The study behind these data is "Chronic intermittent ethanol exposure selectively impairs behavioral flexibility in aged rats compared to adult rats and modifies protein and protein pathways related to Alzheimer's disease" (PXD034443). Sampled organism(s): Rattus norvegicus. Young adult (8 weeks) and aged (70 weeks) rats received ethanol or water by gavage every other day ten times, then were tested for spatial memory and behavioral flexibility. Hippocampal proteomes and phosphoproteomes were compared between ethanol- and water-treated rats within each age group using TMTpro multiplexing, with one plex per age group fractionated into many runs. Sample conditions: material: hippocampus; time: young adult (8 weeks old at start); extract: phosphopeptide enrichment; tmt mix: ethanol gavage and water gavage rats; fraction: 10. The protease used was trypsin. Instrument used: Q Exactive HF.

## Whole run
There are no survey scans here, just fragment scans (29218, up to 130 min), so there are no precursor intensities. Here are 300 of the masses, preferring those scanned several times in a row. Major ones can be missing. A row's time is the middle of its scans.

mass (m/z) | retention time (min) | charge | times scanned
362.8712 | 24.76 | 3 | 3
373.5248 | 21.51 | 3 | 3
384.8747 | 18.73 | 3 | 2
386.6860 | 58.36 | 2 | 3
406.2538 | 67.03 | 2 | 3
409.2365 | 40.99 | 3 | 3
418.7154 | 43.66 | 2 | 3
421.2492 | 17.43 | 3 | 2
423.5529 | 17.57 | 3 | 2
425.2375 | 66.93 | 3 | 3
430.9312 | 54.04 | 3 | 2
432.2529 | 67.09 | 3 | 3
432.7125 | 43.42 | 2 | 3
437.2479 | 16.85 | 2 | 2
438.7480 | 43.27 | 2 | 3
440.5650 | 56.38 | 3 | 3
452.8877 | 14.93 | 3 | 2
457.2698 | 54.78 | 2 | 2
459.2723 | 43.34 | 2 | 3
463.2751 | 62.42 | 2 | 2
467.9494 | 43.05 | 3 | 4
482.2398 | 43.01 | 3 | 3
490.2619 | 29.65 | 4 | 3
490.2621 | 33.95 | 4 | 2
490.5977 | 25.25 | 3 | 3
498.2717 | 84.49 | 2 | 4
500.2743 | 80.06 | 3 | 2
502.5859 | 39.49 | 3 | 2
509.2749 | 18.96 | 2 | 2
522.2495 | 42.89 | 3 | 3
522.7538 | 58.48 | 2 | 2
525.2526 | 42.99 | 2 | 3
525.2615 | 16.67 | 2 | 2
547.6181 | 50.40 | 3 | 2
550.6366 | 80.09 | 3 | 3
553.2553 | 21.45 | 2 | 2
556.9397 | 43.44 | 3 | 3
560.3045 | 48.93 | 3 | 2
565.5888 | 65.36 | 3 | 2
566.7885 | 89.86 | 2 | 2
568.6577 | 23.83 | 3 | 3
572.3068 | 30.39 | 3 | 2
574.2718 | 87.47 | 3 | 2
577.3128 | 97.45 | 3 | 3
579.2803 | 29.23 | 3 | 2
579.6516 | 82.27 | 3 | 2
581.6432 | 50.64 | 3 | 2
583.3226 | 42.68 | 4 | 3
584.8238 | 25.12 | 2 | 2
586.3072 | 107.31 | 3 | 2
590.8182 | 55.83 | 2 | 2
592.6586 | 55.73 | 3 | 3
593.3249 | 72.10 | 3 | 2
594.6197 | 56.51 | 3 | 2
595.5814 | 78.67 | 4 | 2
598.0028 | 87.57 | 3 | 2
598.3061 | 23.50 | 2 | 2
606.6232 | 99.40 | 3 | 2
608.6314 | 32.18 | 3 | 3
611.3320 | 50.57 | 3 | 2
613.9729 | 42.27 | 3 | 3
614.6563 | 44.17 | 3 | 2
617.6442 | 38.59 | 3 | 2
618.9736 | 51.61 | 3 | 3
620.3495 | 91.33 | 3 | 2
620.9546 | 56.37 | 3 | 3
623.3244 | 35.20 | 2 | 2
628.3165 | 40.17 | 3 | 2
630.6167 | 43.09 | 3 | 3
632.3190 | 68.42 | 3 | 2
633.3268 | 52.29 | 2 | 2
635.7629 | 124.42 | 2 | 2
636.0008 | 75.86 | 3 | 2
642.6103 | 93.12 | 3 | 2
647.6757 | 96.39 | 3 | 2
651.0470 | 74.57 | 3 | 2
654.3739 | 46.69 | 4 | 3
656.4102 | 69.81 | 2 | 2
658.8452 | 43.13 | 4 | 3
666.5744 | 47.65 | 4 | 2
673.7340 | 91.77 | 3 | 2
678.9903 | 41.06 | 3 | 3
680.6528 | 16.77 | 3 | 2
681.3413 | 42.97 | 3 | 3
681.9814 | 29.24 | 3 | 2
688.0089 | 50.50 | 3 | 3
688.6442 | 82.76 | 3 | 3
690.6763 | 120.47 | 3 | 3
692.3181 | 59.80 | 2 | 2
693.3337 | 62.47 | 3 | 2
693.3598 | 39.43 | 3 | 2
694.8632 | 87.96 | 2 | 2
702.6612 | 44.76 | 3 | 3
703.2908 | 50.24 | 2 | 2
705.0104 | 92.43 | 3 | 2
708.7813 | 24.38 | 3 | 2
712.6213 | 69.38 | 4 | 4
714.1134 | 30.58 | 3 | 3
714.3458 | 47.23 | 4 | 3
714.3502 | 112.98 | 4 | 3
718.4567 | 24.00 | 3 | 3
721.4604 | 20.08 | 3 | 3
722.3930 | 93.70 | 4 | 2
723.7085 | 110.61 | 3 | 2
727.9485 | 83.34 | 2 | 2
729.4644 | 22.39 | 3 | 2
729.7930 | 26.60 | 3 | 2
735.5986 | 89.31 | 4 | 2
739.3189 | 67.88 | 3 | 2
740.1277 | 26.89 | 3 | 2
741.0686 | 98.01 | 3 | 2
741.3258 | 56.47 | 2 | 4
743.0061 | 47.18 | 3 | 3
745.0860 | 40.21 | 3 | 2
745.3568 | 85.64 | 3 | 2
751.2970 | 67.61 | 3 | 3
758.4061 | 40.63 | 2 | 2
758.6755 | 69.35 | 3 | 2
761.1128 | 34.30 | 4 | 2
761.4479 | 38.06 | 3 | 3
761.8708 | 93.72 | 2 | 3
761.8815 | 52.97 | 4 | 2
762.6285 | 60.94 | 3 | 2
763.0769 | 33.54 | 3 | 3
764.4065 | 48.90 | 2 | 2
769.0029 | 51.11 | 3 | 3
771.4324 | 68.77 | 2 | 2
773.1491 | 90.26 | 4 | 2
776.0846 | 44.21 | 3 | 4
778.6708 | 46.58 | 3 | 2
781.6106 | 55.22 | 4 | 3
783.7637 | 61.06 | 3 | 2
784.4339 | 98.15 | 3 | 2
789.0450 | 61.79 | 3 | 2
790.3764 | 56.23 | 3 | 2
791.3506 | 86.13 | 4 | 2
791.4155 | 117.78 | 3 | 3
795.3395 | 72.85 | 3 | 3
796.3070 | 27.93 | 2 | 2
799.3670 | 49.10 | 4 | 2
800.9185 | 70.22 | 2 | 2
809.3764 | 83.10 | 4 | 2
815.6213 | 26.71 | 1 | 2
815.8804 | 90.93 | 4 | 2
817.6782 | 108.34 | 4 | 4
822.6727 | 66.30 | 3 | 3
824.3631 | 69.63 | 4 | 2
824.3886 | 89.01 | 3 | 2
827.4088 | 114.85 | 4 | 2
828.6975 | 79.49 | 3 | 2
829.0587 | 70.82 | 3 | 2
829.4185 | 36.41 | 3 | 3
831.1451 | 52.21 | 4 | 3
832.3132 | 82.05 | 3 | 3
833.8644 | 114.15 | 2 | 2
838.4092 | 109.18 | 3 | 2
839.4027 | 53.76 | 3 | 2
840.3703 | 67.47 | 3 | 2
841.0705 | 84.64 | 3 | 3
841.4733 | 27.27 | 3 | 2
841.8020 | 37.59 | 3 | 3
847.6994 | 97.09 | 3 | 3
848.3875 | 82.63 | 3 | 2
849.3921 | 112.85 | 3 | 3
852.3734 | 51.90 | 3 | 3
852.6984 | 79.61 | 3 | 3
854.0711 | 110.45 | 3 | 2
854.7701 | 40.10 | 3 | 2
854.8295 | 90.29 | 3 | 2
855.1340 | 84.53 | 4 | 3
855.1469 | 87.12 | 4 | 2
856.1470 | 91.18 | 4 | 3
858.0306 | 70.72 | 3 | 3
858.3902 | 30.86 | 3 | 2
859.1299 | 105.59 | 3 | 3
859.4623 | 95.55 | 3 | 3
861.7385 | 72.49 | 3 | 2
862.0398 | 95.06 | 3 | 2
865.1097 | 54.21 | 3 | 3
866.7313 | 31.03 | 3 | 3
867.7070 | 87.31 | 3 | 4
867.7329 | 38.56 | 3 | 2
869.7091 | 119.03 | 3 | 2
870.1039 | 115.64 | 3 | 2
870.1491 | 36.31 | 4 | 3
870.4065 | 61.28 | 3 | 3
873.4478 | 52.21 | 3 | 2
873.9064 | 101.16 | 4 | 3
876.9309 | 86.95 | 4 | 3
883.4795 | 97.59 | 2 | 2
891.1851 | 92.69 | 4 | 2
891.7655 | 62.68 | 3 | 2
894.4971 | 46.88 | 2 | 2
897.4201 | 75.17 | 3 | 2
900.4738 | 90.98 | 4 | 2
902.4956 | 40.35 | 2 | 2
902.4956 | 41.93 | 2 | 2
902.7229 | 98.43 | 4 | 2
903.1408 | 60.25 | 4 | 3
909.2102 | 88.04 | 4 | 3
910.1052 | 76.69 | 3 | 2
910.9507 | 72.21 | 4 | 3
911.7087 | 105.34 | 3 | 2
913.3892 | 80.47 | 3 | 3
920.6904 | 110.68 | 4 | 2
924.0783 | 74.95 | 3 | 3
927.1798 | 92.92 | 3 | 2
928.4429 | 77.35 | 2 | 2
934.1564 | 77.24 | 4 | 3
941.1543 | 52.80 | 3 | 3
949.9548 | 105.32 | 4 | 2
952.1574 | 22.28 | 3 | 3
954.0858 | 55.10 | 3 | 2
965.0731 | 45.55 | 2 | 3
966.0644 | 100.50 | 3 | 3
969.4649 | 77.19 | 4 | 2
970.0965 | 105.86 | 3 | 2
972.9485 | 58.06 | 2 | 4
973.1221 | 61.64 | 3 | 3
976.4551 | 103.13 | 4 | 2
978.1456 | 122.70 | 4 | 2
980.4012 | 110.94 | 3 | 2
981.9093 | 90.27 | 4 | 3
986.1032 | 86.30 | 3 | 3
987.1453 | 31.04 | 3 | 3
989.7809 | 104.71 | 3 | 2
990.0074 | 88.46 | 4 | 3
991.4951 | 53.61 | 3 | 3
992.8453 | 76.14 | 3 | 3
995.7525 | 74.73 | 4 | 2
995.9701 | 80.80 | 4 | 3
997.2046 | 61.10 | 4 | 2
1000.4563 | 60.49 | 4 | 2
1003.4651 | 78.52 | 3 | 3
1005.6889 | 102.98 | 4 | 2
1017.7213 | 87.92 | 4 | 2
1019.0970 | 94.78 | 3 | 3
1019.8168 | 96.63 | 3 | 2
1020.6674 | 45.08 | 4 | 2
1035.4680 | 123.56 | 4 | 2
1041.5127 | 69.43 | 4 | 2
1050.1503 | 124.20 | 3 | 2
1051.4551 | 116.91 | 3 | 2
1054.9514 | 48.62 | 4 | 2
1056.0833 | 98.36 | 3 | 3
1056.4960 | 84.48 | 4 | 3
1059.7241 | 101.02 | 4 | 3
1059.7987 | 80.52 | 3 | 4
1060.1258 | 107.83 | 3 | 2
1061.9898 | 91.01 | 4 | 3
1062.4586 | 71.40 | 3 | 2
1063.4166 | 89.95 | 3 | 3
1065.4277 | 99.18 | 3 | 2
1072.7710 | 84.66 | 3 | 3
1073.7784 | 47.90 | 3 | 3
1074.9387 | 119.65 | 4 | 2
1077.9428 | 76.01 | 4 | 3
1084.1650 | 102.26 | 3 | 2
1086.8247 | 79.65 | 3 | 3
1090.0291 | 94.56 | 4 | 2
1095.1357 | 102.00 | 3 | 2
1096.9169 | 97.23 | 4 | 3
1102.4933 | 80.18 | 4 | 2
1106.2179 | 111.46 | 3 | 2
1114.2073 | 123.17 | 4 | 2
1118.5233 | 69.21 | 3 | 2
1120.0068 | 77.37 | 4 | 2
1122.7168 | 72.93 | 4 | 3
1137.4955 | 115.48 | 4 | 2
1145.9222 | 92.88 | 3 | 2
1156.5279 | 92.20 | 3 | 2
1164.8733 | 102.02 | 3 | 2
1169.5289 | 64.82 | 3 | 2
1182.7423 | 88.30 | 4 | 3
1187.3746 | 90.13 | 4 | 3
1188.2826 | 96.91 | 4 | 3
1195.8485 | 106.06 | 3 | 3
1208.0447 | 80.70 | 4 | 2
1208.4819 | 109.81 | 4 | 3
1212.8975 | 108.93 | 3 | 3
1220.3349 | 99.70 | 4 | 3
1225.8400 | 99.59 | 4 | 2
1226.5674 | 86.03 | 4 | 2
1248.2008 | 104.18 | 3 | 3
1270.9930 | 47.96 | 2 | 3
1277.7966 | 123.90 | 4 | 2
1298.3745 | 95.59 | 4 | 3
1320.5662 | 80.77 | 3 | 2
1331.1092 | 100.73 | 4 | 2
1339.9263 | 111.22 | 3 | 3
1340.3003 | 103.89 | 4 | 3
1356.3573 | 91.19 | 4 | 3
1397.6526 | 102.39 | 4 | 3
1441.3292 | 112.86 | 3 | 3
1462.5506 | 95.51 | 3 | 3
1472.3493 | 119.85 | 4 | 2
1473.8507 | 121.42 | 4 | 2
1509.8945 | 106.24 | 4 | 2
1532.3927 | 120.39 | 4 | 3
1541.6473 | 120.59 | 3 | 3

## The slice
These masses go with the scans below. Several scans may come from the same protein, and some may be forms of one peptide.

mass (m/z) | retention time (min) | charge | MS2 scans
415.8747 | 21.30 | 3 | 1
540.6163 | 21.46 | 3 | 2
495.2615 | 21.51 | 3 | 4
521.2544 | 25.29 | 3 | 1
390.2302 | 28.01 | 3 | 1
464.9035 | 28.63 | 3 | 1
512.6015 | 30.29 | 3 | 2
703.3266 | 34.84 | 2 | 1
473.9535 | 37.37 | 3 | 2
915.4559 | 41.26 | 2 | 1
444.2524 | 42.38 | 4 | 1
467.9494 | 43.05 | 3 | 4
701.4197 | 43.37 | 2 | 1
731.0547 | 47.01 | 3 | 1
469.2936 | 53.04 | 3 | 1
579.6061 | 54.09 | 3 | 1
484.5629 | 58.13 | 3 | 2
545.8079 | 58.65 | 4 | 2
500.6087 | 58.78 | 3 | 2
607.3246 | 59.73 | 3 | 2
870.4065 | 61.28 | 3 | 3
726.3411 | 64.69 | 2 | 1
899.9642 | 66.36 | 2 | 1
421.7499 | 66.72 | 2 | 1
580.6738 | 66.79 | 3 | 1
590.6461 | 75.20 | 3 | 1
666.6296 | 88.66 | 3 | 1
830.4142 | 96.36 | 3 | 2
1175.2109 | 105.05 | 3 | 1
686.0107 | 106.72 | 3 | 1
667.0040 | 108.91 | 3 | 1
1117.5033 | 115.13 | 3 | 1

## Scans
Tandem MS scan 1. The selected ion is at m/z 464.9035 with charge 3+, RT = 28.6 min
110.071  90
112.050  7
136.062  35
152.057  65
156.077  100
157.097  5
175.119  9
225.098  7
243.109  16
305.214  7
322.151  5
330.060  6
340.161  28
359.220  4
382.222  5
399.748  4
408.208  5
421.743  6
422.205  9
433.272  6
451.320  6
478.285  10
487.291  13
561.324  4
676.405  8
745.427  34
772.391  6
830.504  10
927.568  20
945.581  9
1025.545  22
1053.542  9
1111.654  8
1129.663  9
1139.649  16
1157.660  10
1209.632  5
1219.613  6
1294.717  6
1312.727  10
Matched peaks:
m/z 156.077: y1+ +H
m/z 243.109: y2+ +S
m/z 340.161: y3+ +P
m/z 433.272: b1+ +(+304.21)-Q
m/z 676.405: b3+ +SR
m/z 422.205: b4++ +S(+79.97)
m/z 1053.542: b6+ +PL
m/z 225.098: y2-H2O+
m/z 322.151: y3-H2O+
m/z 745.427: b4-H3PO4+
m/z 421.743: b5-H3PO4++
m/z 478.285: b6-H3PO4++
m/z 1139.649: b8-H3PO4+
m/z 1219.613: b8-H2O+
m/z 1025.545: a6+
m/z 110.071: imm H
m/z 305.214: whole tag
Shortlist: {"(+304.21)-QSRS(+79.97)PLPSH": "95%"}
Source protein: Myelin basic protein (Mbp, P02688)

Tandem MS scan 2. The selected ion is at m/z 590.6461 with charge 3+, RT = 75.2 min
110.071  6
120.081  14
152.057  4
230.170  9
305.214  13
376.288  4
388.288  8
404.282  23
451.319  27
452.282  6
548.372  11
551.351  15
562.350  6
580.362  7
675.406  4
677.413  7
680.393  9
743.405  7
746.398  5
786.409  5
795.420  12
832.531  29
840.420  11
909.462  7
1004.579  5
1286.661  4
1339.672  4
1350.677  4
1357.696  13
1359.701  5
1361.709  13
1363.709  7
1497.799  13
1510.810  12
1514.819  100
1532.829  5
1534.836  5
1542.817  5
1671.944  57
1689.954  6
Matched peaks:
m/z 451.319: y1+ +K(+304.21)
m/z 548.372: y2+ +P
m/z 832.531: y5+ +RGA
m/z 1004.579: y7+ +GD
m/z 452.282: b1+ +(+304.21)-F
m/z 840.420: b5-H3PO4+
m/z 120.081: imm F
m/z 305.214: whole tag
Shortlist: {"(+304.21)-FFS(+79.97)GDRGAPK(+304.21)": "99%"}
Source protein: Myelin basic protein (Mbp, P02688)

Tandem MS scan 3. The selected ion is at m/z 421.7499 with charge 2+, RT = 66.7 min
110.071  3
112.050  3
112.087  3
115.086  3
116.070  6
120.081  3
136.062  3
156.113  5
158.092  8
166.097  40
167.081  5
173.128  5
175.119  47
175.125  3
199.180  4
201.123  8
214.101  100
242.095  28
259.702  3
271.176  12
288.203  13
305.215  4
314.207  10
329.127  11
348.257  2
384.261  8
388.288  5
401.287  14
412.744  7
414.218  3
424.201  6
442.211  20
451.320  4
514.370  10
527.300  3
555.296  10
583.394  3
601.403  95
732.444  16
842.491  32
Matched peaks: no assignments
Shortlist: no reliable match

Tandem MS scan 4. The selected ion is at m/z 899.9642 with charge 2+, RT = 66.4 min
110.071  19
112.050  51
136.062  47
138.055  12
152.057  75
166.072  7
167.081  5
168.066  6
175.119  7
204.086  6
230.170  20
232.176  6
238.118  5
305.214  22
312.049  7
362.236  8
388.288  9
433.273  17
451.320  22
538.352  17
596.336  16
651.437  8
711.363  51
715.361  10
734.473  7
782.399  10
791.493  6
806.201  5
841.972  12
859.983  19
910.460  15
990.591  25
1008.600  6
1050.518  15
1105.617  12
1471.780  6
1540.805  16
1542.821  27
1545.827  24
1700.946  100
Matched peaks:
m/z 451.320: y1+ +K(+304.21)
m/z 538.352: y2+ +S
m/z 651.437: y3+ +L
m/z 362.236: b1+ +(+304.21)-G
m/z 433.273: b2+ +A
m/z 596.336: b3+ +Y
m/z 711.363: b4+ +D
m/z 782.399: b5+ +A
m/z 910.460: b6+ +Q
m/z 734.473: y4-H3PO4+
m/z 791.493: y5-H3PO4+
m/z 990.591: y7-H3PO4+
m/z 1105.617: y8-H3PO4+
m/z 1050.518: b8-H3PO4+
m/z 305.214: whole tag
Shortlist: {"(+304.21)-GAYDAQGT(+79.97)LSK(+304.21)": "99%"}
Source protein: Myelin basic protein (Mbp, P02688)

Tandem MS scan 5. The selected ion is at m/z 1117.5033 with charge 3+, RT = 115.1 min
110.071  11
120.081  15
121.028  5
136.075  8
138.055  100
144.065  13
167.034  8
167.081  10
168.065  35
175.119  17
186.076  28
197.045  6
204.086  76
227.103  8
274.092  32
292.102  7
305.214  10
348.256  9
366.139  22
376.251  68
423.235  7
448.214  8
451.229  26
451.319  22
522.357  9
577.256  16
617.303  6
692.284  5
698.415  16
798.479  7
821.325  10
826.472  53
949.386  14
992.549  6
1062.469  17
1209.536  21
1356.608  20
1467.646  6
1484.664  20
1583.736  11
Matched peaks:
m/z 175.119: y1+ +R
m/z 448.214: y4+ +GTD
m/z 577.256: y5+ +E
m/z 692.284: y6+ +D
m/z 821.325: y7+ +E
m/z 949.386: y8+ +Q
m/z 1062.469: y9+ +L
m/z 1209.536: y10+ +F
m/z 1356.608: y11+ +F
m/z 1484.664: y12+ +Q
m/z 1583.736: y13+ +V
m/z 376.251: b1+ +(+304.21)-A
m/z 698.415: b4+ +PPQ
m/z 826.472: b5+ +Q
m/z 1467.646: y12-NH3+
m/z 992.549: b7-H3PO4+
m/z 348.256: a1+
m/z 798.479: a5+
m/z 451.229: internal PPQQ
m/z 120.081: imm F
m/z 305.214: whole tag
Shortlist: {"(+304.21)-APPQQPS(+79.97)PASS(+79.97)PSAVQFFLQEDEGTDR": "60%", "(+304.21)-APPQQPS(+79.97)PAS(+79.97)SPSAVQFFLQEDEGTDR": "15%", "(+304.21)-APPQQPS(+79.97)PASSPS(+79.97)AVQFFLQEDEGTDR": "15%"}
The doubt is over which residue is modified.
Source protein: Anion exchange protein (Slc4a2, A0A8I6AM83)

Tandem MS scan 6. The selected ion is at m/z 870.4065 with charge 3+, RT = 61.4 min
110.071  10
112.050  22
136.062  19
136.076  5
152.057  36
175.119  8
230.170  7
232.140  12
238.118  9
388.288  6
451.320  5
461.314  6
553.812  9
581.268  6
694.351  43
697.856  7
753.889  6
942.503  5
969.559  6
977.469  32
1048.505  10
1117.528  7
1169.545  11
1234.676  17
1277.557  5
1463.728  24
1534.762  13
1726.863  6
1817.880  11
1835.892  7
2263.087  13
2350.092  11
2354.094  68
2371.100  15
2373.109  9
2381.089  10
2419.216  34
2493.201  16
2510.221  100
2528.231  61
Matched peaks:
m/z 175.119: y1+ +R
m/z 232.140: y2+ +G
m/z 581.268: y5+ +GYE
m/z 694.351: y6+ +L
m/z 977.469: y9+ +PAD
m/z 1048.505: y10+ +A
m/z 461.314: b1+ +(+304.21)-R
m/z 969.559: b5+
m/z 553.812: b6++ +H
m/z 1234.676: b7+ +Q
m/z 697.856: b8++ +C(+57.02)
m/z 1117.528: y11-H3PO4+
m/z 1277.557: y12-H3PO4+
m/z 1463.728: b9-H3PO4+
m/z 1534.762: b10-H3PO4+
m/z 1817.880: b13-H3PO4+
m/z 110.071: imm H
m/z 136.076: imm Y
Shortlist: {"(+304.21)-RPWPQHQC(+57.02)S(+79.97)APADLGYEGR": "99%"}
Source protein: Protein phosphatase 1E (Ppm1e, Q80Z30)

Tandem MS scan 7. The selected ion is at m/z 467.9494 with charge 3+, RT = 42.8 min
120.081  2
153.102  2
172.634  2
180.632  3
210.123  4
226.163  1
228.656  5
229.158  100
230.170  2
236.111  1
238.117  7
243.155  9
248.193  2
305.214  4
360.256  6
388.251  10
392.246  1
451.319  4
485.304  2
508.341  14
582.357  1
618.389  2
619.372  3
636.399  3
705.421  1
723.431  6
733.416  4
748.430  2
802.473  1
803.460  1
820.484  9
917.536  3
Matched peaks:
m/z 451.319: y1+ +K(+304.21)
m/z 226.163: y1++
m/z 508.341: y2+ +G
m/z 636.399: y3+ +Q
m/z 723.431: y4+ +S
m/z 820.484: y5+ +P
m/z 917.536: y6+ +P
m/z 388.251: b1+ +(+304.21)-T(-18.01)
m/z 485.304: b2+ +P
m/z 582.357: b3+ +P
m/z 618.389: y3-H2O+
m/z 619.372: y3-NH3+
m/z 705.421: y4-H2O+
m/z 802.473: y5-H2O+
m/z 803.460: y5-NH3+
m/z 748.430: b5-H2O+
m/z 360.256: a1+
m/z 305.214: whole tag
Shortlist: {"(+304.21)-T(-18.01)PPPSQGK(+304.21)": "90%"}
Source protein: Myelin basic protein (Mbp, P02688)

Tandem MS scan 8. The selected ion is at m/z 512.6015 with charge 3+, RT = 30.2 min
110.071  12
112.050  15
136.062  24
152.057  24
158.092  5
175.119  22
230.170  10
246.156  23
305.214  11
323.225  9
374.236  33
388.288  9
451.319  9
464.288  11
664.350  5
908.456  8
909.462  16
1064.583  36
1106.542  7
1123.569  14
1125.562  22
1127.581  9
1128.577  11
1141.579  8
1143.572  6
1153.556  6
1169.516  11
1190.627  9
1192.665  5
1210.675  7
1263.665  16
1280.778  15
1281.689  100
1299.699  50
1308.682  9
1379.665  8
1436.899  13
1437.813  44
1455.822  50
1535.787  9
Matched peaks:
m/z 175.119: y1+ +R
m/z 246.156: y2+ +A
m/z 1064.583: y6+
m/z 158.092: y1-NH3+
m/z 1143.572: b4-H2O+
m/z 1192.665: b5-H3PO4+
m/z 1535.787: precursor+
m/z 305.214: whole tag
Shortlist: {"(+304.21)-S(+79.97)PC(+57.02)K(+304.21)EAR": "90%"}
Source protein: Leucine rich repeat containing 7 (Lrrc7, A0A8I6G9P9)

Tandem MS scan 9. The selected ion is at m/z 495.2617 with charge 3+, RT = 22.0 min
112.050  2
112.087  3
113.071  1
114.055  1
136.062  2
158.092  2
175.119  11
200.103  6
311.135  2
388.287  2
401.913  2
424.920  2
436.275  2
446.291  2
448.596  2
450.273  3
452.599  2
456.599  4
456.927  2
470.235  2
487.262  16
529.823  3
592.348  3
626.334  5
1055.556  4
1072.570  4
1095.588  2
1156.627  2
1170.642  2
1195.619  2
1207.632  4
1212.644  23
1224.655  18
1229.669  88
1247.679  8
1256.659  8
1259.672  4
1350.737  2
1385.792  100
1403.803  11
Matched peaks:
m/z 175.119: y1+ +R
m/z 487.262: y4+ +PSQ
m/z 401.913: y7+++ +QK(+304.21)R
m/z 114.055: b1+ +(+42.01)-A
m/z 158.092: y1-NH3+
m/z 470.235: y4-NH3+
m/z 626.334: y5-NH3+
m/z 529.823: y6-NH3++
m/z 311.135: b3-H3PO4+
m/z 450.273: b5-H3PO4++
m/z 112.087: imm R-NH3
Shortlist: {"(+42.01)-AS(+79.97)QK(+304.21)RPSQR": "90%"}
Source protein: Myelin basic protein (Mbp, P02688)

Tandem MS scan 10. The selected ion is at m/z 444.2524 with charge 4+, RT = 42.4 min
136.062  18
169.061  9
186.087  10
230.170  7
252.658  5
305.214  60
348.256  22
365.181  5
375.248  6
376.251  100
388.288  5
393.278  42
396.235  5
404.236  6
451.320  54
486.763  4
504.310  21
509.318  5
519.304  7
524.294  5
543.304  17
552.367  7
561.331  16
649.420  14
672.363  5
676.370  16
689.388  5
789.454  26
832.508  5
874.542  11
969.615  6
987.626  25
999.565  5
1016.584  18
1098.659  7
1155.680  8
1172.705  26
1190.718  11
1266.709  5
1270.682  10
Matched peaks:
m/z 451.320: y1+ +K(+304.21)
m/z 552.367: y2+ +T
m/z 649.420: y3+ +P
m/z 486.763: y5++ +RS(+79.97)
m/z 543.304: y6++ +I
m/z 1270.682: y8+ +GQ
m/z 376.251: b1+ +(+304.21)-A
m/z 504.310: b2+ +Q
m/z 561.331: b3+ +G
m/z 689.388: b4+ +Q
m/z 874.542: y5-H3PO4+
m/z 987.626: y6-H3PO4+
m/z 1172.705: y8-H3PO4+
m/z 672.363: b4-NH3+
m/z 348.256: a1+
m/z 186.087: internal QG
m/z 305.214: whole tag
Shortlist: {"(+304.21)-AQGQIRS(+79.97)PTK(+304.21)": "99%"}
Source protein: Adenylyl cyclase-associated protein 2 (Cap2, P52481)

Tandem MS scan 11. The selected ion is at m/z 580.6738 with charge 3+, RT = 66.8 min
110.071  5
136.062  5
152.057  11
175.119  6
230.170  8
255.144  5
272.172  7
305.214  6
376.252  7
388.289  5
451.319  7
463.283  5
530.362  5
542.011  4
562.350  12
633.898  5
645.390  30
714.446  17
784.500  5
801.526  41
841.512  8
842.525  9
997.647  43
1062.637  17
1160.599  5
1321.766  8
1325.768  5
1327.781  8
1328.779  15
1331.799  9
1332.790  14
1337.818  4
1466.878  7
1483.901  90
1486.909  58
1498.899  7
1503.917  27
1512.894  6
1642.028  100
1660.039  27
Matched peaks:
m/z 175.119: y1+ +R
m/z 272.172: y2+ +P
m/z 801.526: y4+ +PK(+304.21)
m/z 997.647: y6+ +PV
m/z 376.252: b1+ +(+304.21)-A
m/z 463.283: b2+ +S
m/z 255.144: y2-NH3+
m/z 784.500: y4-NH3+
m/z 633.898: y9-H3PO4++
m/z 645.390: b4-H3PO4+
m/z 841.512: b6-H3PO4+
m/z 305.214: whole tag
Shortlist: {"(+304.21)-ASLS(+79.97)PVPK(+304.21)PR": "99%"}
Source protein: Glutamate receptor-interacting protein 1 (Grip1, P97879)

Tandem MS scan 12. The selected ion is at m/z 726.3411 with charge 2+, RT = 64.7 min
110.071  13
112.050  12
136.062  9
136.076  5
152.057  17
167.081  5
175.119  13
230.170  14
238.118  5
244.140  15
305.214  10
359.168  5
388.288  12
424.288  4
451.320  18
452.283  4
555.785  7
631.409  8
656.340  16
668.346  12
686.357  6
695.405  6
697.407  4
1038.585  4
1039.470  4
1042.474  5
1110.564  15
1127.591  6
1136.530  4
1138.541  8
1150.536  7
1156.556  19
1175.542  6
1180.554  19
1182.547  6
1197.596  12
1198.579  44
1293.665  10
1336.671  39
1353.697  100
Matched peaks:
m/z 175.119: y1+ +R
m/z 452.283: b1+ +(+304.21)-F
m/z 1110.564: b7+
m/z 555.785: b7++
m/z 244.140: y2-H3PO4+
m/z 359.168: y3-H3PO4+
m/z 424.288: a1+
m/z 697.407: a3+
m/z 305.214: whole tag
Shortlist: {"(+304.21)-FSWGGRDS(+79.97)R": "90%"}
Source protein: a variant or close relative of Myelin basic protein (Mbp, P02688)

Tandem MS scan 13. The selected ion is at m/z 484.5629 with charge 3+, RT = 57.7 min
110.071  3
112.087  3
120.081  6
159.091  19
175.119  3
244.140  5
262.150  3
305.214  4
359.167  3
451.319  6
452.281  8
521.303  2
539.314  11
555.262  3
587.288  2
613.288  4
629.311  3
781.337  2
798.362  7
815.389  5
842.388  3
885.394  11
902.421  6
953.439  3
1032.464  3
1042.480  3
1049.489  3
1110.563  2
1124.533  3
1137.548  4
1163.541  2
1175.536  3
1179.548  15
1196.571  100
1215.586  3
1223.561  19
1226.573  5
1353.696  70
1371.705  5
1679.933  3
The same neutral mass as scan 12, at another charge, but 7 min earlier. The peaks in common include that scan's b1+, b7+ and y1+.
Matched peaks:
m/z 175.119: y1+ +R
m/z 452.281: b1+ +(+304.21)-F
m/z 539.314: b2+ +S
m/z 1110.563: b7+
m/z 244.140: y2-H3PO4+
m/z 359.167: y3-H3PO4+
m/z 629.311: y6-H3PO4+
m/z 815.389: y7-H3PO4+
m/z 902.421: y8-H3PO4+
m/z 521.303: b2-H2O+
m/z 112.087: imm R-NH3
m/z 120.081: imm F
m/z 159.091: imm W
m/z 305.214: whole tag
Shortlist: {"(+304.21)-FSWGGRDS(+79.97)R": "99%"}
Source protein: a variant or close relative of Myelin basic protein (Mbp, P02688)

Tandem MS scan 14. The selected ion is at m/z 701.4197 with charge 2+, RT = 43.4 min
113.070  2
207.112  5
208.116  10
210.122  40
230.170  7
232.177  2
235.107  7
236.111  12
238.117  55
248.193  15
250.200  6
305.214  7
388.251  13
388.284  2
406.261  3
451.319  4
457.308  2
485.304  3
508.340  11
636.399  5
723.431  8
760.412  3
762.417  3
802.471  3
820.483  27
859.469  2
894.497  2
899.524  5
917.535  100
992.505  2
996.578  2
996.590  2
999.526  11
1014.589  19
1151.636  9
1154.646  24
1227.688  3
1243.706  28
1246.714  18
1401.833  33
The same neutral mass as scan 7, in a different charge state. Recurring here: that scan's b1+, b2+, y1+, y2+, y3+, y4+, y5+ and y6+.
Matched peaks:
m/z 451.319: y1+ +K(+304.21)
m/z 508.340: y2+ +G
m/z 636.399: y3+ +Q
m/z 723.431: y4+ +S
m/z 820.483: y5+ +P
m/z 917.535: y6+ +P
m/z 1014.589: y7+ +P
m/z 388.251: b1+ +(+304.21)-T(-18.01)
m/z 485.304: b2+ +P
m/z 894.497: b6+
m/z 802.471: y5-H2O+
m/z 899.524: y6-H2O+
m/z 996.578: y7-H2O+
m/z 457.308: a2+
m/z 1401.833: precursor+
m/z 305.214: whole tag
Shortlist: {"(+304.21)-T(-18.01)PPPSQGK(+304.21)": "90%"}
Source protein: Myelin basic protein (Mbp, P02688)

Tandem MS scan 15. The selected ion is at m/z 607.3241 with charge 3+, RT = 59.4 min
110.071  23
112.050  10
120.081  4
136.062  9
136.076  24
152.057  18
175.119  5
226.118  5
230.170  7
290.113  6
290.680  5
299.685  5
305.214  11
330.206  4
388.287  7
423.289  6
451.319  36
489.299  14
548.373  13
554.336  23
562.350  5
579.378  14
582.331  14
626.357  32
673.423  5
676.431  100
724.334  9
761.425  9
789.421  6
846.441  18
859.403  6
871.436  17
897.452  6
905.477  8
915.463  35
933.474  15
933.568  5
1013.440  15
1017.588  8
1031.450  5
Matched peaks:
m/z 451.319: y1+ +K(+304.21)
m/z 579.378: y2+ +Q
m/z 676.431: y3+ +P
m/z 933.568: y6+ +GSL
m/z 724.334: b3+ +(+304.21)-TT(+79.97)H
m/z 1031.450: b6+ +YGS
m/z 562.350: y2-NH3+
m/z 330.206: y3-NH3++
m/z 489.299: b2-H3PO4+
m/z 626.357: b3-H3PO4+
m/z 789.421: b4-H3PO4+
m/z 846.441: b5-H3PO4+
m/z 933.474: b6-H3PO4+
m/z 1013.440: b6-H2O+
m/z 226.118: internal PQ
m/z 110.071: imm H
m/z 136.076: imm Y
m/z 305.214: whole tag
Shortlist: {"(+304.21)-TT(+79.97)HYGSLPQK(+304.21)": "70%", "(+304.21)-T(+79.97)THYGSLPQK(+304.21)": "30%"}
The doubt is over which residue is modified.
Source protein: Myelin basic protein (Mbp, P02688)

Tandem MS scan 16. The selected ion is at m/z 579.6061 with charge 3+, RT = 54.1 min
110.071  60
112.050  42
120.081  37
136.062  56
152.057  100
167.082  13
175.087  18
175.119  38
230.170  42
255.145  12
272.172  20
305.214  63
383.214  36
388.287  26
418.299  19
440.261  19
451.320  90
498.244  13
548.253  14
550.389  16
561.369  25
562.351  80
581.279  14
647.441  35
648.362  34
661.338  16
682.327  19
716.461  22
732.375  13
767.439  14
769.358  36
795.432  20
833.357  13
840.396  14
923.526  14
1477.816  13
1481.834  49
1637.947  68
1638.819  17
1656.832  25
Matched peaks:
m/z 175.119: y1+ +R
m/z 383.214: y3+ +HA
m/z 498.244: y4+ +D
m/z 833.357: y7+ +STM(+15.99)
m/z 548.253: b1+ +(+304.21)-Y(+79.97)
m/z 661.338: b2+ +L
m/z 732.375: b3+ +A
m/z 581.279: y5-CH4SO+
m/z 682.327: y6-CH4SO+
m/z 769.358: y7-CH4SO+
m/z 840.396: y8-CH4SO+
m/z 110.071: imm H
m/z 305.214: whole tag
Shortlist: {"(+304.21)-Y(+79.97)LATASTM(+15.99)DHAR": "98%"}
Source protein: Myelin basic protein (Mbp, P02688)

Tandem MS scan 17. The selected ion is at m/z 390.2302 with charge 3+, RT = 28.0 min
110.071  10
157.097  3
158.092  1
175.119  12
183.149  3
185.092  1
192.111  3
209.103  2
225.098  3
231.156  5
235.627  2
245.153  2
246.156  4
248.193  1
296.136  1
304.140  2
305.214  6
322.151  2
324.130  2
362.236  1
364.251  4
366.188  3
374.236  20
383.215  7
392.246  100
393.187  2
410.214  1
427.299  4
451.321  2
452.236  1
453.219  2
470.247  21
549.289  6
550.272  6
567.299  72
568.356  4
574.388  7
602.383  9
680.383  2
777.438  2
Matched peaks:
m/z 175.119: y1+ +R
m/z 246.156: y2+ +A
m/z 383.215: y3+ +H
m/z 192.111: y3++
m/z 470.247: y4+ +S
m/z 235.627: y4++
m/z 567.299: y5+ +P
m/z 680.383: y6+ +L
m/z 777.438: y7+ +P
m/z 392.246: b1+ +(+304.21)-S
m/z 602.383: b3+ +PL
m/z 158.092: y1-NH3+
m/z 366.188: y3-NH3+
m/z 452.236: y4-H2O+
m/z 453.219: y4-NH3+
m/z 549.289: y5-H2O+
m/z 550.272: y5-NH3+
m/z 364.251: a1+
m/z 574.388: a3+
m/z 157.097: internal PS-CO
m/z 185.092: internal PS
m/z 209.103: internal HA
m/z 225.098: internal SH
m/z 296.136: internal SHA
m/z 304.140: internal PSH-H2O
m/z 322.151: internal PSH
m/z 393.187: internal PSHA
m/z 110.071: imm H
m/z 305.214: whole tag
Shortlist: {"(+304.21)-SPLPSHAR": "99%"}
Source protein: Myelin basic protein (Mbp, P02688)

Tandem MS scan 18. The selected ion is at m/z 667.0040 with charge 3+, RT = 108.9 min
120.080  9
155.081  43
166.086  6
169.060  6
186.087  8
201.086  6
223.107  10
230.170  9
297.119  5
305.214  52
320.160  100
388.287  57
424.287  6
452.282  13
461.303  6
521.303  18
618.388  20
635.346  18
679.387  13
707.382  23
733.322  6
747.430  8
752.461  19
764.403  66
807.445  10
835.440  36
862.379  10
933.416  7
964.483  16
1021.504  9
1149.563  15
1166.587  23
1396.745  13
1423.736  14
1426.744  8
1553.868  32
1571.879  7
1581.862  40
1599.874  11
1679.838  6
Matched peaks:
m/z 166.086: y1+ +F
m/z 223.107: y2+ +G
m/z 320.160: y3+ +P
m/z 752.461: y4+ +K(+304.21)
m/z 452.282: b1+ +(+304.21)-F
m/z 862.379: b4+ +S(+79.97)WG
m/z 933.416: b5+ +A
m/z 1679.838: b9+
m/z 521.303: b2-H3PO4+
m/z 707.382: b3-H3PO4+
m/z 764.403: b4-H3PO4+
m/z 835.440: b5-H3PO4+
m/z 964.483: b6-H3PO4+
m/z 1021.504: b7-H3PO4+
m/z 1149.563: b8-H3PO4+
m/z 1581.862: b9-H3PO4+
m/z 424.287: a1+
m/z 155.081: internal PG
m/z 186.087: internal GQ
m/z 201.086: internal AE
m/z 618.388: internal GQK(+304.21)
m/z 747.430: internal EGQK(+304.21)
m/z 120.080: imm F
m/z 305.214: whole tag
Shortlist: {"(+304.21)-FS(+79.97)WGAEGQK(+304.21)PGF": "99%"}
Source protein: Myelin basic protein (Mbp, P02688)

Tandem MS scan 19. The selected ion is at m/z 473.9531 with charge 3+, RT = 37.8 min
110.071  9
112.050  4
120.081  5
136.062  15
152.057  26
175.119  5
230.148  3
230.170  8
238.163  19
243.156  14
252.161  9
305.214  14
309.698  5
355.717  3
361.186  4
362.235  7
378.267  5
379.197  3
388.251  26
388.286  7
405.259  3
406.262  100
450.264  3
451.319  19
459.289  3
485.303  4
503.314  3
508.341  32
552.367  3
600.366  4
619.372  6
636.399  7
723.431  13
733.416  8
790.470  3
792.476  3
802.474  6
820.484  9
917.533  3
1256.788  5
Compared with scan 7, the neutral mass is about 18.01 Da heavier. Recurring here: that scan's y1+, y2+, y3+, y4+, y5+ and y6+. Shifted by that mass: that scan's b1+ to 406.262, b2+ to 503.314, b3+ to 600.366.
Matched peaks:
m/z 451.319: y1+ +K(+304.21)
m/z 508.341: y2+ +G
m/z 636.399: y3+ +Q
m/z 723.431: y4+ +S
m/z 820.484: y5+ +P
m/z 917.533: y6+ +P
m/z 406.262: b1+ +(+304.21)-T
m/z 503.314: b2+ +P
m/z 600.366: b3+ +P
m/z 619.372: y3-NH3+
m/z 802.474: y5-H2O+
m/z 450.264: y6-H2O++
m/z 485.303: b2-H2O+
m/z 378.267: a1+
m/z 379.197: internal PPPS
m/z 305.214: whole tag
Shortlist: {"(+304.21)-TPPPSQGK(+304.21)": "99%"}
Source protein: Myelin basic protein (Mbp, P02688)

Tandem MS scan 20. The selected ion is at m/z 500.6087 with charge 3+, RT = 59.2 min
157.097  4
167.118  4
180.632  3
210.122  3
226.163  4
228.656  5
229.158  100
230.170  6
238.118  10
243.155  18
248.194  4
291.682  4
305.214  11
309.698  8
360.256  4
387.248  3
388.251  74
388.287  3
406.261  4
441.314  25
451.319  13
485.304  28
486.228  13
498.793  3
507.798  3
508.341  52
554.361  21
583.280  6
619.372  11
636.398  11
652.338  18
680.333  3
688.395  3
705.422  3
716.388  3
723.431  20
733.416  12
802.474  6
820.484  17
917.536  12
Compared with scan 19, this peptide measures about 79.97 Da heavier. Recurring here: that scan's y1+, y2+, y3+, y4+, y5+ and y6+. Moved by the same mass: scan 19's b1+ to 486.228, b2+ to 583.280, b3+ to 680.333.
Matched peaks:
m/z 451.319: y1+ +K(+304.21)
m/z 226.163: y1++
m/z 508.341: y2+ +G
m/z 636.398: y3+ +Q
m/z 723.431: y4+ +S
m/z 820.484: y5+ +P
m/z 917.536: y6+ +P
m/z 507.798: y7++ +P
m/z 486.228: b1+ +(+304.21)-T(+79.97)
m/z 583.280: b2+ +P
m/z 680.333: b3+ +P
m/z 619.372: y3-NH3+
m/z 705.422: y4-H2O+
m/z 802.474: y5-H2O+
m/z 498.793: y7-H2O++
m/z 485.304: b2-H3PO4+
m/z 652.338: a3+
m/z 305.214: whole tag
Shortlist: {"(+304.21)-T(+79.97)PPPSQGK(+304.21)": "99%"}
Source protein: Myelin basic protein (Mbp, P02688)

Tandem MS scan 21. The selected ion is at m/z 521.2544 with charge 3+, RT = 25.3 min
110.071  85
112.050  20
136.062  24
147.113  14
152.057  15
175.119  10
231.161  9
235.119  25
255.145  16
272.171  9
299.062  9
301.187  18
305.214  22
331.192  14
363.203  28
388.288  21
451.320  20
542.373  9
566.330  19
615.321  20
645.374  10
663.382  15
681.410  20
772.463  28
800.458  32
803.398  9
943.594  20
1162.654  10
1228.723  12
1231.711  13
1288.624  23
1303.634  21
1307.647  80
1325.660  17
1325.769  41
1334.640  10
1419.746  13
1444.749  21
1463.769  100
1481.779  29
Matched peaks:
m/z 175.119: y1+ +R
m/z 272.171: y2+ +P
m/z 615.321: y6+
m/z 803.398: y8+ +ST
m/z 231.161: b1++ +(+304.21)-R
m/z 255.145: y2-NH3+
m/z 331.192: b3-H3PO4++
m/z 305.214: whole tag
Shortlist: {"(+304.21)-RMS(+79.97)STGGQTPR": "90%"}
Source protein: Protein IWS1 homolog (Iws1, Q3SWT4)

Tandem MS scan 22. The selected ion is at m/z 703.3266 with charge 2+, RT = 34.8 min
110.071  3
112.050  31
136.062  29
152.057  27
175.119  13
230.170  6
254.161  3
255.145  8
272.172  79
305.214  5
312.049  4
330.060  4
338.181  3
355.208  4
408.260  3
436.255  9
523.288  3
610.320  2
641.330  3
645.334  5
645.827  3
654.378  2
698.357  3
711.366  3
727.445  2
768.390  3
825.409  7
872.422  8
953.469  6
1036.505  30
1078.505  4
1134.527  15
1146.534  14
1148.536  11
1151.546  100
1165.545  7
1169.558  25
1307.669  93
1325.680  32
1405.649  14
Matched peaks:
m/z 175.119: y1+ +R
m/z 272.172: y2+ +P
m/z 436.255: b1+ +(+304.21)-M
m/z 523.288: b2+ +S
m/z 610.320: b3+ +S
m/z 711.366: b4+ +T
m/z 768.390: b5+ +G
m/z 825.409: b6+ +G
m/z 953.469: b7+ +Q
m/z 254.161: y2-H2O+
m/z 255.145: y2-NH3+
m/z 355.208: y3-H3PO4+
m/z 698.357: y7-H3PO4+
m/z 872.422: y9-H3PO4+
m/z 1036.505: b8-H3PO4+
m/z 408.260: a1+
m/z 1405.649: precursor+
m/z 305.214: whole tag
Shortlist: {"(+304.21)-MSSTGGQT(+79.97)PR": "99%"}
Source protein: Protein IWS1 homolog (Iws1, Q3SWT4)

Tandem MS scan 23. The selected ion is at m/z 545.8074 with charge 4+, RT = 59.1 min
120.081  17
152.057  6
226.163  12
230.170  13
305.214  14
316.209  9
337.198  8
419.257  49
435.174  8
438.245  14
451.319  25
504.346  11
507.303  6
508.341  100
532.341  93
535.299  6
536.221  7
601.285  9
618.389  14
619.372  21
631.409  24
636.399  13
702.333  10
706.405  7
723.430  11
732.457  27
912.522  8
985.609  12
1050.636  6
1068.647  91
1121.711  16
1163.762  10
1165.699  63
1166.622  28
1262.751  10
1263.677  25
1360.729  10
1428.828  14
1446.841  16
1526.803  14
Compared with scan 20, this peptide measures about 680.40 Da heavier. Recurring here: that scan's y1+, y1++, y2+, y3+ and y4+. Moved by the same mass: scan 20's b1+ to 1166.622 (b7+ here), b2+ to 1263.677 (b8+ here), b3+ to 1360.729 (b9+ here).
Matched peaks:
m/z 451.319: y1+ +K(+304.21)
m/z 226.163: y1++
m/z 508.341: y2+ +G
m/z 636.399: y3+ +Q
m/z 723.430: y4+ +S
m/z 419.257: b1+ +(+304.21)-N
m/z 532.341: b2+ +I
m/z 631.409: b3+ +V
m/z 732.457: b4+ +T
m/z 985.609: b6+ +PR
m/z 1166.622: b7+ +T(+79.97)
m/z 1263.677: b8+ +P
m/z 1360.729: b9+ +P
m/z 618.389: y3-H2O+
m/z 619.372: y3-NH3+
m/z 706.405: y4-NH3+
m/z 1068.647: b7-H3PO4+
m/z 1165.699: b8-H3PO4+
m/z 1262.751: b9-H3PO4+
m/z 1446.841: b11-H3PO4+
m/z 1526.803: b11-H2O+
m/z 504.346: a2+
m/z 435.174: internal PRT(+79.97)
m/z 536.221: internal TPRT(+79.97)
m/z 305.214: whole tag
Shortlist: {"(+304.21)-NIVTPRT(+79.97)PPPSQGK(+304.21)": "95%"}
Source protein: Myelin basic protein (Mbp, P02688)

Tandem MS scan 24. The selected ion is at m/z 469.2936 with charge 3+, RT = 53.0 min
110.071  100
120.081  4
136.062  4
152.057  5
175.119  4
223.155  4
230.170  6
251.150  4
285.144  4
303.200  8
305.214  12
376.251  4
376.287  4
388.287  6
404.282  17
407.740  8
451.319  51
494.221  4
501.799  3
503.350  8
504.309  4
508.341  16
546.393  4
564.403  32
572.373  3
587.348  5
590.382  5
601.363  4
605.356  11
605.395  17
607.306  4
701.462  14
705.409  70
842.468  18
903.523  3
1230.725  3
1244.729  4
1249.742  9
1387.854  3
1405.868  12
Matched peaks:
m/z 451.319: y1+ +K(+304.21)
m/z 564.403: y2+ +L
m/z 701.462: y3+ +H
m/z 903.523: y5+ +SD
m/z 501.799: y6++ +V
m/z 404.282: b1+ +(+304.21)-V
m/z 503.350: b2+ +V
m/z 590.382: b3+ +S
m/z 705.409: b4+ +D
m/z 842.468: b5+ +H
m/z 546.393: y2-H2O+
m/z 572.373: b3-H2O+
m/z 376.287: a1+
m/z 1405.868: precursor+
m/z 223.155: internal HL-CO
m/z 251.150: internal HL
m/z 110.071: imm H
m/z 305.214: whole tag
Shortlist: {"(+304.21)-VVSDHLK(+304.21)": "99%"}
Source protein: Protein phosphatase 1E (Ppm1e, Q80Z30)

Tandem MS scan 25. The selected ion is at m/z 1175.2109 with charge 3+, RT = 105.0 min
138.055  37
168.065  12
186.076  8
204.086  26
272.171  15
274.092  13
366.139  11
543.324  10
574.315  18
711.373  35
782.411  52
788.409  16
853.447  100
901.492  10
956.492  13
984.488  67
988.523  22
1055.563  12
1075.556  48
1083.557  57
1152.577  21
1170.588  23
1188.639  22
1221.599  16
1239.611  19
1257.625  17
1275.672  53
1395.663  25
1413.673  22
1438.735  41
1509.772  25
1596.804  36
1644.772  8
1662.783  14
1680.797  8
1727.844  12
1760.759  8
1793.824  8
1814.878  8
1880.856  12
Matched peaks:
m/z 272.171: y2+ +PR
m/z 543.324: y5+ +GTL
m/z 788.409: y7+ +NM
m/z 901.492: y8+ +L
m/z 988.523: y9+ +S
m/z 1075.556: y10+ +S
m/z 1188.639: y11+ +L
m/z 1275.672: y12+ +S
m/z 1438.735: y13+ +Y
m/z 1509.772: y14+ +A
m/z 1596.804: y15+ +S
m/z 1727.844: y16+ +M
m/z 1814.878: y17+ +S
m/z 574.315: b3+ +(+304.21)-GPD
m/z 711.373: b4+ +H
m/z 782.411: b5+ +A
m/z 853.447: b6+ +A
m/z 984.488: b7+ +M
m/z 1083.557: b8+ +V
m/z 1170.588: b9+ +S
m/z 1257.625: b10+ +S
m/z 1152.577: b9-H2O+
m/z 1239.611: b10-H2O+
m/z 1413.673: b12-H3PO4+
m/z 956.492: a7+
m/z 1055.563: a8+
Shortlist: {"(+304.21)-GPDHAAMVSSSS(+79.97)PTSMSAYSLSSLNMGTLPR": "70%", "(+304.21)-GPDHAAMVSSS(+79.97)SPTSMSAYSLSSLNMGTLPR": "20%"}
The doubt is over which residue is modified.
Source protein: a variant or close relative of Glutamate receptor-interacting protein 1 (Grip1, P97879)

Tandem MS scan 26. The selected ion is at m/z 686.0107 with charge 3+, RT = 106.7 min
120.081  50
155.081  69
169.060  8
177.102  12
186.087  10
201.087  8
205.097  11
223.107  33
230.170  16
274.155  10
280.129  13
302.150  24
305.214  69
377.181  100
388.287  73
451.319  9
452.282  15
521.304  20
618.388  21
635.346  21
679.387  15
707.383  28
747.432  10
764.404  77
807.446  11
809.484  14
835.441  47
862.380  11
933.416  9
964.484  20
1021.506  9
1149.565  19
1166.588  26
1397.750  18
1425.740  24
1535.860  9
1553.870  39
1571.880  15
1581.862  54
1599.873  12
Relative to scan 18, the neutral mass is about 57.02 Da heavier. The peaks in common include that scan's b1+, b4+ and b5+. Shifted by that mass: scan 18's y1+ to 223.107 (y2+ here), y2+ to 280.129 (y3+ here), y3+ to 377.181 (y4+ here), y4+ to 809.484 (y5+ here).
Matched peaks:
m/z 223.107: y2+ +FG
m/z 280.129: y3+ +G
m/z 377.181: y4+ +P
m/z 809.484: y5+ +K(+304.21)
m/z 452.282: b1+ +(+304.21)-F
m/z 862.380: b4+ +S(+79.97)WG
m/z 933.416: b5+ +A
m/z 205.097: y2-H2O+
m/z 521.304: b2-H3PO4+
m/z 707.383: b3-H3PO4+
m/z 764.404: b4-H3PO4+
m/z 835.441: b5-H3PO4+
m/z 964.484: b6-H3PO4+
m/z 1021.506: b7-H3PO4+
m/z 1149.565: b8-H3PO4+
m/z 1581.862: b9-H3PO4+
m/z 155.081: internal PG
m/z 186.087: internal GQ
m/z 201.087: internal AE
m/z 302.150: internal PGF
m/z 618.388: internal GQK(+304.21)
m/z 747.432: internal EGQK(+304.21)
m/z 120.081: imm F
m/z 305.214: whole tag
Shortlist: {"(+304.21)-FS(+79.97)WGAEGQK(+304.21)PGFG": "99%"}
Source protein: Myelin basic protein (Mbp, P02688)

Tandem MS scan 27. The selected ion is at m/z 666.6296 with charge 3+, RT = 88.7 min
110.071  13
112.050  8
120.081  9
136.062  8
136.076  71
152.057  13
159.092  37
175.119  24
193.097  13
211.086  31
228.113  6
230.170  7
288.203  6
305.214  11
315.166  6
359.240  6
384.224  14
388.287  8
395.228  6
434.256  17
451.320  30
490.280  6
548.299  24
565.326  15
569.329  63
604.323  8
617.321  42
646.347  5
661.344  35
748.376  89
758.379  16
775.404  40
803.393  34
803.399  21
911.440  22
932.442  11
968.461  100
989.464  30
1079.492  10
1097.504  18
Matched peaks:
m/z 175.119: y1+ +R
m/z 288.203: y2+ +I
m/z 359.240: y3+ +A
m/z 490.280: y4+ +M
m/z 604.323: y5+ +N
m/z 661.344: y6+ +G
m/z 748.376: y7+ +S
m/z 911.440: y8+ +Y
m/z 968.461: y9+ +G
m/z 1097.504: y10+ +E
m/z 434.256: b1+ +(+304.21)-E
m/z 548.299: b2+ +N
m/z 1079.492: y10-H2O+
m/z 617.321: b3-H3PO4+
m/z 803.399: b4-H3PO4+
m/z 932.442: b5-H3PO4+
m/z 989.464: b6-H3PO4+
m/z 136.076: imm Y
m/z 159.092: imm W
m/z 305.214: whole tag
Shortlist: {"(+304.21)-ENS(+79.97)WEGYSGNMAIR": "99%"}
Source protein: Protein phosphatase 1E (Ppm1e, Q80Z30)

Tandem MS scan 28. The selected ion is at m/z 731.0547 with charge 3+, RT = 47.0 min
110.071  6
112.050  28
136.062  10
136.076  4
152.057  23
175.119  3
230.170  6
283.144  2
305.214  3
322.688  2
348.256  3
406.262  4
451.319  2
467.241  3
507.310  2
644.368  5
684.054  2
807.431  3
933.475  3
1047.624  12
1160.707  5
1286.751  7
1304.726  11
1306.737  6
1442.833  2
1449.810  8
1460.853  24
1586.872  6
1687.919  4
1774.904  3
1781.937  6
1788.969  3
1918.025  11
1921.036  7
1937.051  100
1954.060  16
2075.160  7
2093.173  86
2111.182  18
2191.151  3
Matched peaks:
m/z 175.119: y1+ +R
m/z 1047.624: y6+
m/z 1160.707: y7+ +L
m/z 406.262: b1+ +(+304.21)-T
m/z 507.310: b2+ +T
m/z 644.368: b3+ +H
m/z 322.688: b3++
m/z 807.431: b4+ +Y
m/z 1286.751: y9-H3PO4+
m/z 1449.810: y10-H3PO4+
m/z 1586.872: y11-H3PO4+
m/z 1687.919: y12-H3PO4+
m/z 933.475: b6-H3PO4+
m/z 467.241: b6-H3PO4++
m/z 2191.151: precursor+
m/z 110.071: imm H
m/z 136.076: imm Y
m/z 305.214: whole tag
Shortlist: {"(+304.21)-TTHYGS(+79.97)LPQK(+304.21)SQR": "99%"}
Source protein: Myelin basic protein (Mbp, P02688)

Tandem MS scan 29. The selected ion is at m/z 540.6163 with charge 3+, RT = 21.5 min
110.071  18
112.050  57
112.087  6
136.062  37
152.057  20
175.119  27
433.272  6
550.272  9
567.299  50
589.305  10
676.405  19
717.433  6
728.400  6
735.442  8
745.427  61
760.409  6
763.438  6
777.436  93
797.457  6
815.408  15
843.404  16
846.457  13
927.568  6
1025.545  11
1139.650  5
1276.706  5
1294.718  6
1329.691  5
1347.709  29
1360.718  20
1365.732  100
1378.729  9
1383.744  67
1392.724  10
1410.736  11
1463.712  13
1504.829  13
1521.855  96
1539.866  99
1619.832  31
Against scan 1, this peptide measures about 227.14 Da heavier. Shared peaks include that scan's b1+ and b3+. Shifted by that mass: that scan's y3+ to 567.299 (y5+ here).
Matched peaks:
m/z 175.119: y1+ +R
m/z 567.299: y5+
m/z 777.436: y7+ +PL
m/z 433.272: b1+ +(+304.21)-Q
m/z 676.405: b3+ +SR
m/z 843.404: b4+ +S(+79.97)
m/z 550.272: y5-NH3+
m/z 760.409: y7-NH3+
m/z 846.457: y8-H3PO4+
m/z 745.427: b4-H3PO4+
m/z 1139.650: b8-H3PO4+
m/z 1276.706: b9-H3PO4+
m/z 815.408: a4+
m/z 1619.832: precursor+
m/z 110.071: imm H
m/z 112.087: imm R-NH3
Shortlist: {"(+304.21)-QSRS(+79.97)PLPSHAR": "99%"}
Source protein: Myelin basic protein (Mbp, P02688)

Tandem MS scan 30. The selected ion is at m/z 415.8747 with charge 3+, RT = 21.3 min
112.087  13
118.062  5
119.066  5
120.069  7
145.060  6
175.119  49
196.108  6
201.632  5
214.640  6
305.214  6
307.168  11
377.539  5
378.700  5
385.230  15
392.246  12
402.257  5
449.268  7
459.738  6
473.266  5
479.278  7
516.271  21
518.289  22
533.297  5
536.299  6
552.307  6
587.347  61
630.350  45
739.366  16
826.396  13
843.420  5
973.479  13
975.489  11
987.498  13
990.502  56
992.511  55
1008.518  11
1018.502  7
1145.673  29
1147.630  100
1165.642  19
Matched peaks:
m/z 175.119: y1+ +R
m/z 402.257: y3+ +AR
m/z 201.632: y3++
m/z 533.297: y4+ +M
m/z 630.350: y5+ +P
m/z 392.246: b1+ +(+304.21)-S
m/z 449.268: b2+ +G
m/z 385.230: y3-NH3+
m/z 516.271: y4-NH3+
m/z 307.168: y5-NH3++
m/z 378.700: y7-H3PO4++
m/z 518.289: b3-H3PO4+
m/z 112.087: imm R-NH3
m/z 305.214: whole tag
Shortlist: {"(+304.21)-SGS(+79.97)PMARR": "99%"}
Source protein: Myelin basic protein (Mbp, P02688)

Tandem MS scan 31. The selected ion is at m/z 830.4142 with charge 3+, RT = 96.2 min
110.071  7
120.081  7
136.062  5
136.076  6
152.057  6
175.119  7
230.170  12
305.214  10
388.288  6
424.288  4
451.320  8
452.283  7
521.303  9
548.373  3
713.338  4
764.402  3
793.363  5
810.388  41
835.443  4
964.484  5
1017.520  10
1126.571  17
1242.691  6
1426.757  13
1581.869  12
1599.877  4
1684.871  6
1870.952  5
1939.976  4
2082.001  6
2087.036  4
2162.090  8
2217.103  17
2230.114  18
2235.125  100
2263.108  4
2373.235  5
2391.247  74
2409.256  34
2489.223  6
Compared with scan 26, this peptide measures about 433.21 Da heavier. Shared peaks include that scan's b1+. Moved by the same mass: scan 26's y3+ to 713.338 (y7+ here), y4+ to 810.388 (y8+ here), y5+ to 1242.691 (y9+ here).
Matched peaks:
m/z 175.119: y1+ +R
m/z 713.338: y7+
m/z 810.388: y8+ +P
m/z 1242.691: y9+ +K(+304.21)
m/z 1684.871: y14+
m/z 1870.952: y15+ +W
m/z 452.283: b1+ +(+304.21)-F
m/z 793.363: y8-NH3+
m/z 1939.976: y16-H3PO4+
m/z 521.303: b2-H3PO4+
m/z 764.402: b4-H3PO4+
m/z 835.443: b5-H3PO4+
m/z 964.484: b6-H3PO4+
m/z 1581.869: b9-H3PO4+
m/z 424.288: a1+
m/z 2489.223: precursor+
m/z 120.081: imm F
m/z 136.076: imm Y
m/z 305.214: whole tag
Shortlist: {"(+304.21)-FS(+79.97)WGAEGQK(+304.21)PGFGYGGR": "99%"}
Source protein: Myelin basic protein (Mbp, P02688)

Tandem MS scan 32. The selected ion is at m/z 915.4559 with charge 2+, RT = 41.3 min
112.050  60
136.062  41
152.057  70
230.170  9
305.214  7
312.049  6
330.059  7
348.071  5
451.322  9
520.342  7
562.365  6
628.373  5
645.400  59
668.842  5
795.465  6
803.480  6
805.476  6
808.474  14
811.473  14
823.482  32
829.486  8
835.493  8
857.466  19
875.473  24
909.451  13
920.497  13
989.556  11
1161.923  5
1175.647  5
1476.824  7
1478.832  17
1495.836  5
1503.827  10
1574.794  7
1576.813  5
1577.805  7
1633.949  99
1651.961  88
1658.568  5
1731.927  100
Matched peaks:
m/z 451.322: y1+ +K(+304.21)
m/z 823.482: y5+
m/z 562.365: b2+ +(+304.21)-TR
m/z 520.342: y2-H2O+
m/z 805.476: y5-H2O+
m/z 989.556: y7-H3PO4+
m/z 645.400: b3-H3PO4+
m/z 909.451: b5-H3PO4+
m/z 305.214: whole tag
Shortlist: {"(+304.21)-TRT(+79.97)PS(+79.97)PTSSK(+304.21)": "70%", "(+304.21)-TRT(+79.97)PSPTSS(+79.97)K(+304.21)": "15%", "anything else": "15%"}
The doubt is over which residue is modified.
Source protein: Adenylyl cyclase-associated protein 2 (Cap2, P52481), if the peptide is right

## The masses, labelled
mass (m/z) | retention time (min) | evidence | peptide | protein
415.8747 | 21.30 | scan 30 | (+304.21)-SGS(+79.97)PMARR | Mbp
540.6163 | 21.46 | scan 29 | (+304.21)-QSRS(+79.97)PLPSHAR | Mbp
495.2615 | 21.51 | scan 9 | (+42.01)-AS(+79.97)QK(+304.21)RPSQR | Mbp
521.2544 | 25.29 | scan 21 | (+304.21)-RMS(+79.97)STGGQTPR | Iws1
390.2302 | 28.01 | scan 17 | (+304.21)-SPLPSHAR | Mbp
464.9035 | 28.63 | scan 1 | (+304.21)-QSRS(+79.97)PLPSH | Mbp
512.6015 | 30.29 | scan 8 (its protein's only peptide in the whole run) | (+304.21)-S(+79.97)PC(+57.02)K(+304.21)EAR | Lrrc7 (rests on one peptide)
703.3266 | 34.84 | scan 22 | (+304.21)-MSSTGGQT(+79.97)PR | Iws1
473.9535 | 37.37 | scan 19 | (+304.21)-TPPPSQGK(+304.21) | Mbp
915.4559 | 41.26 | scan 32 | (+304.21)-TRT(+79.97)PS(+79.97)PTSSK(+304.21) (uncertain) | Cap2, if the peptide is right
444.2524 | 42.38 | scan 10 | (+304.21)-AQGQIRS(+79.97)PTK(+304.21) | Cap2
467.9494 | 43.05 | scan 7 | (+304.21)-T(-18.01)PPPSQGK(+304.21) | Mbp
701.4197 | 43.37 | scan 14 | (+304.21)-T(-18.01)PPPSQGK(+304.21) | Mbp
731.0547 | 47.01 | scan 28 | (+304.21)-TTHYGS(+79.97)LPQK(+304.21)SQR | Mbp
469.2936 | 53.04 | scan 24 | (+304.21)-VVSDHLK(+304.21) | Ppm1e
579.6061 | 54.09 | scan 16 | (+304.21)-Y(+79.97)LATASTM(+15.99)DHAR | Mbp
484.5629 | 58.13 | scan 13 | (+304.21)-FSWGGRDS(+79.97)R | a variant or close relative of Mbp
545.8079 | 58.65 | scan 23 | (+304.21)-NIVTPRT(+79.97)PPPSQGK(+304.21) | Mbp
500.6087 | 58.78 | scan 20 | (+304.21)-T(+79.97)PPPSQGK(+304.21) | Mbp
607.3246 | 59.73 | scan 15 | (+304.21)-TT(+79.97)HYGSLPQK(+304.21) (site uncertain) | Mbp
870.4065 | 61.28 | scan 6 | (+304.21)-RPWPQHQC(+57.02)S(+79.97)APADLGYEGR | Ppm1e
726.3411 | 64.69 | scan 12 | (+304.21)-FSWGGRDS(+79.97)R | a variant or close relative of Mbp
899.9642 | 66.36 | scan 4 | (+304.21)-GAYDAQGT(+79.97)LSK(+304.21) | Mbp
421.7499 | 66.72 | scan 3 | no label | -
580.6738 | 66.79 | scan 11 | (+304.21)-ASLS(+79.97)PVPK(+304.21)PR | Grip1
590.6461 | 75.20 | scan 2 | (+304.21)-FFS(+79.97)GDRGAPK(+304.21) | Mbp
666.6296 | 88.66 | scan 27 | (+304.21)-ENS(+79.97)WEGYSGNMAIR | Ppm1e
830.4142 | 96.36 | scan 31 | (+304.21)-FS(+79.97)WGAEGQK(+304.21)PGFGYGGR | Mbp
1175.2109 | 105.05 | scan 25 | (+304.21)-GPDHAAMVSSSS(+79.97)PTSMSAYSLSSLNMGTLPR (site uncertain) | a variant or close relative of Grip1
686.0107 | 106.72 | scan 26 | (+304.21)-FS(+79.97)WGAEGQK(+304.21)PGFG | Mbp
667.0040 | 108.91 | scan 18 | (+304.21)-FS(+79.97)WGAEGQK(+304.21)PGF | Mbp
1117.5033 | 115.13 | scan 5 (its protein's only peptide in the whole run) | (+304.21)-APPQQPS(+79.97)PASS(+79.97)PSAVQFFLQEDEGTDR (site uncertain) | Slc4a2 (rests on one peptide)

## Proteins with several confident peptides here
- Scans 1, 2, 4, 7, 9, 12, 13, 14, 15, 16, 17, 18, 19, 20, 23, 26, 28, 29, 30 and 31: 16 peptides of Myelin basic protein (Mbp, P02688) or of its close relatives.
- Scans 6, 24 and 27: 3 peptides of Protein phosphatase 1E (Ppm1e, Q80Z30). These scans cover residues 446-452, 524-542 and 721-734 of its 750 residues.
- Scans 11 and 25: 2 peptides of Glutamate receptor-interacting protein 1 (Grip1, P97879) or of its close relatives.
- Scans 21 and 22: 2 peptides of Protein IWS1 homolog (Iws1, Q3SWT4). These scans cover residues 663-673 of its 764 residues.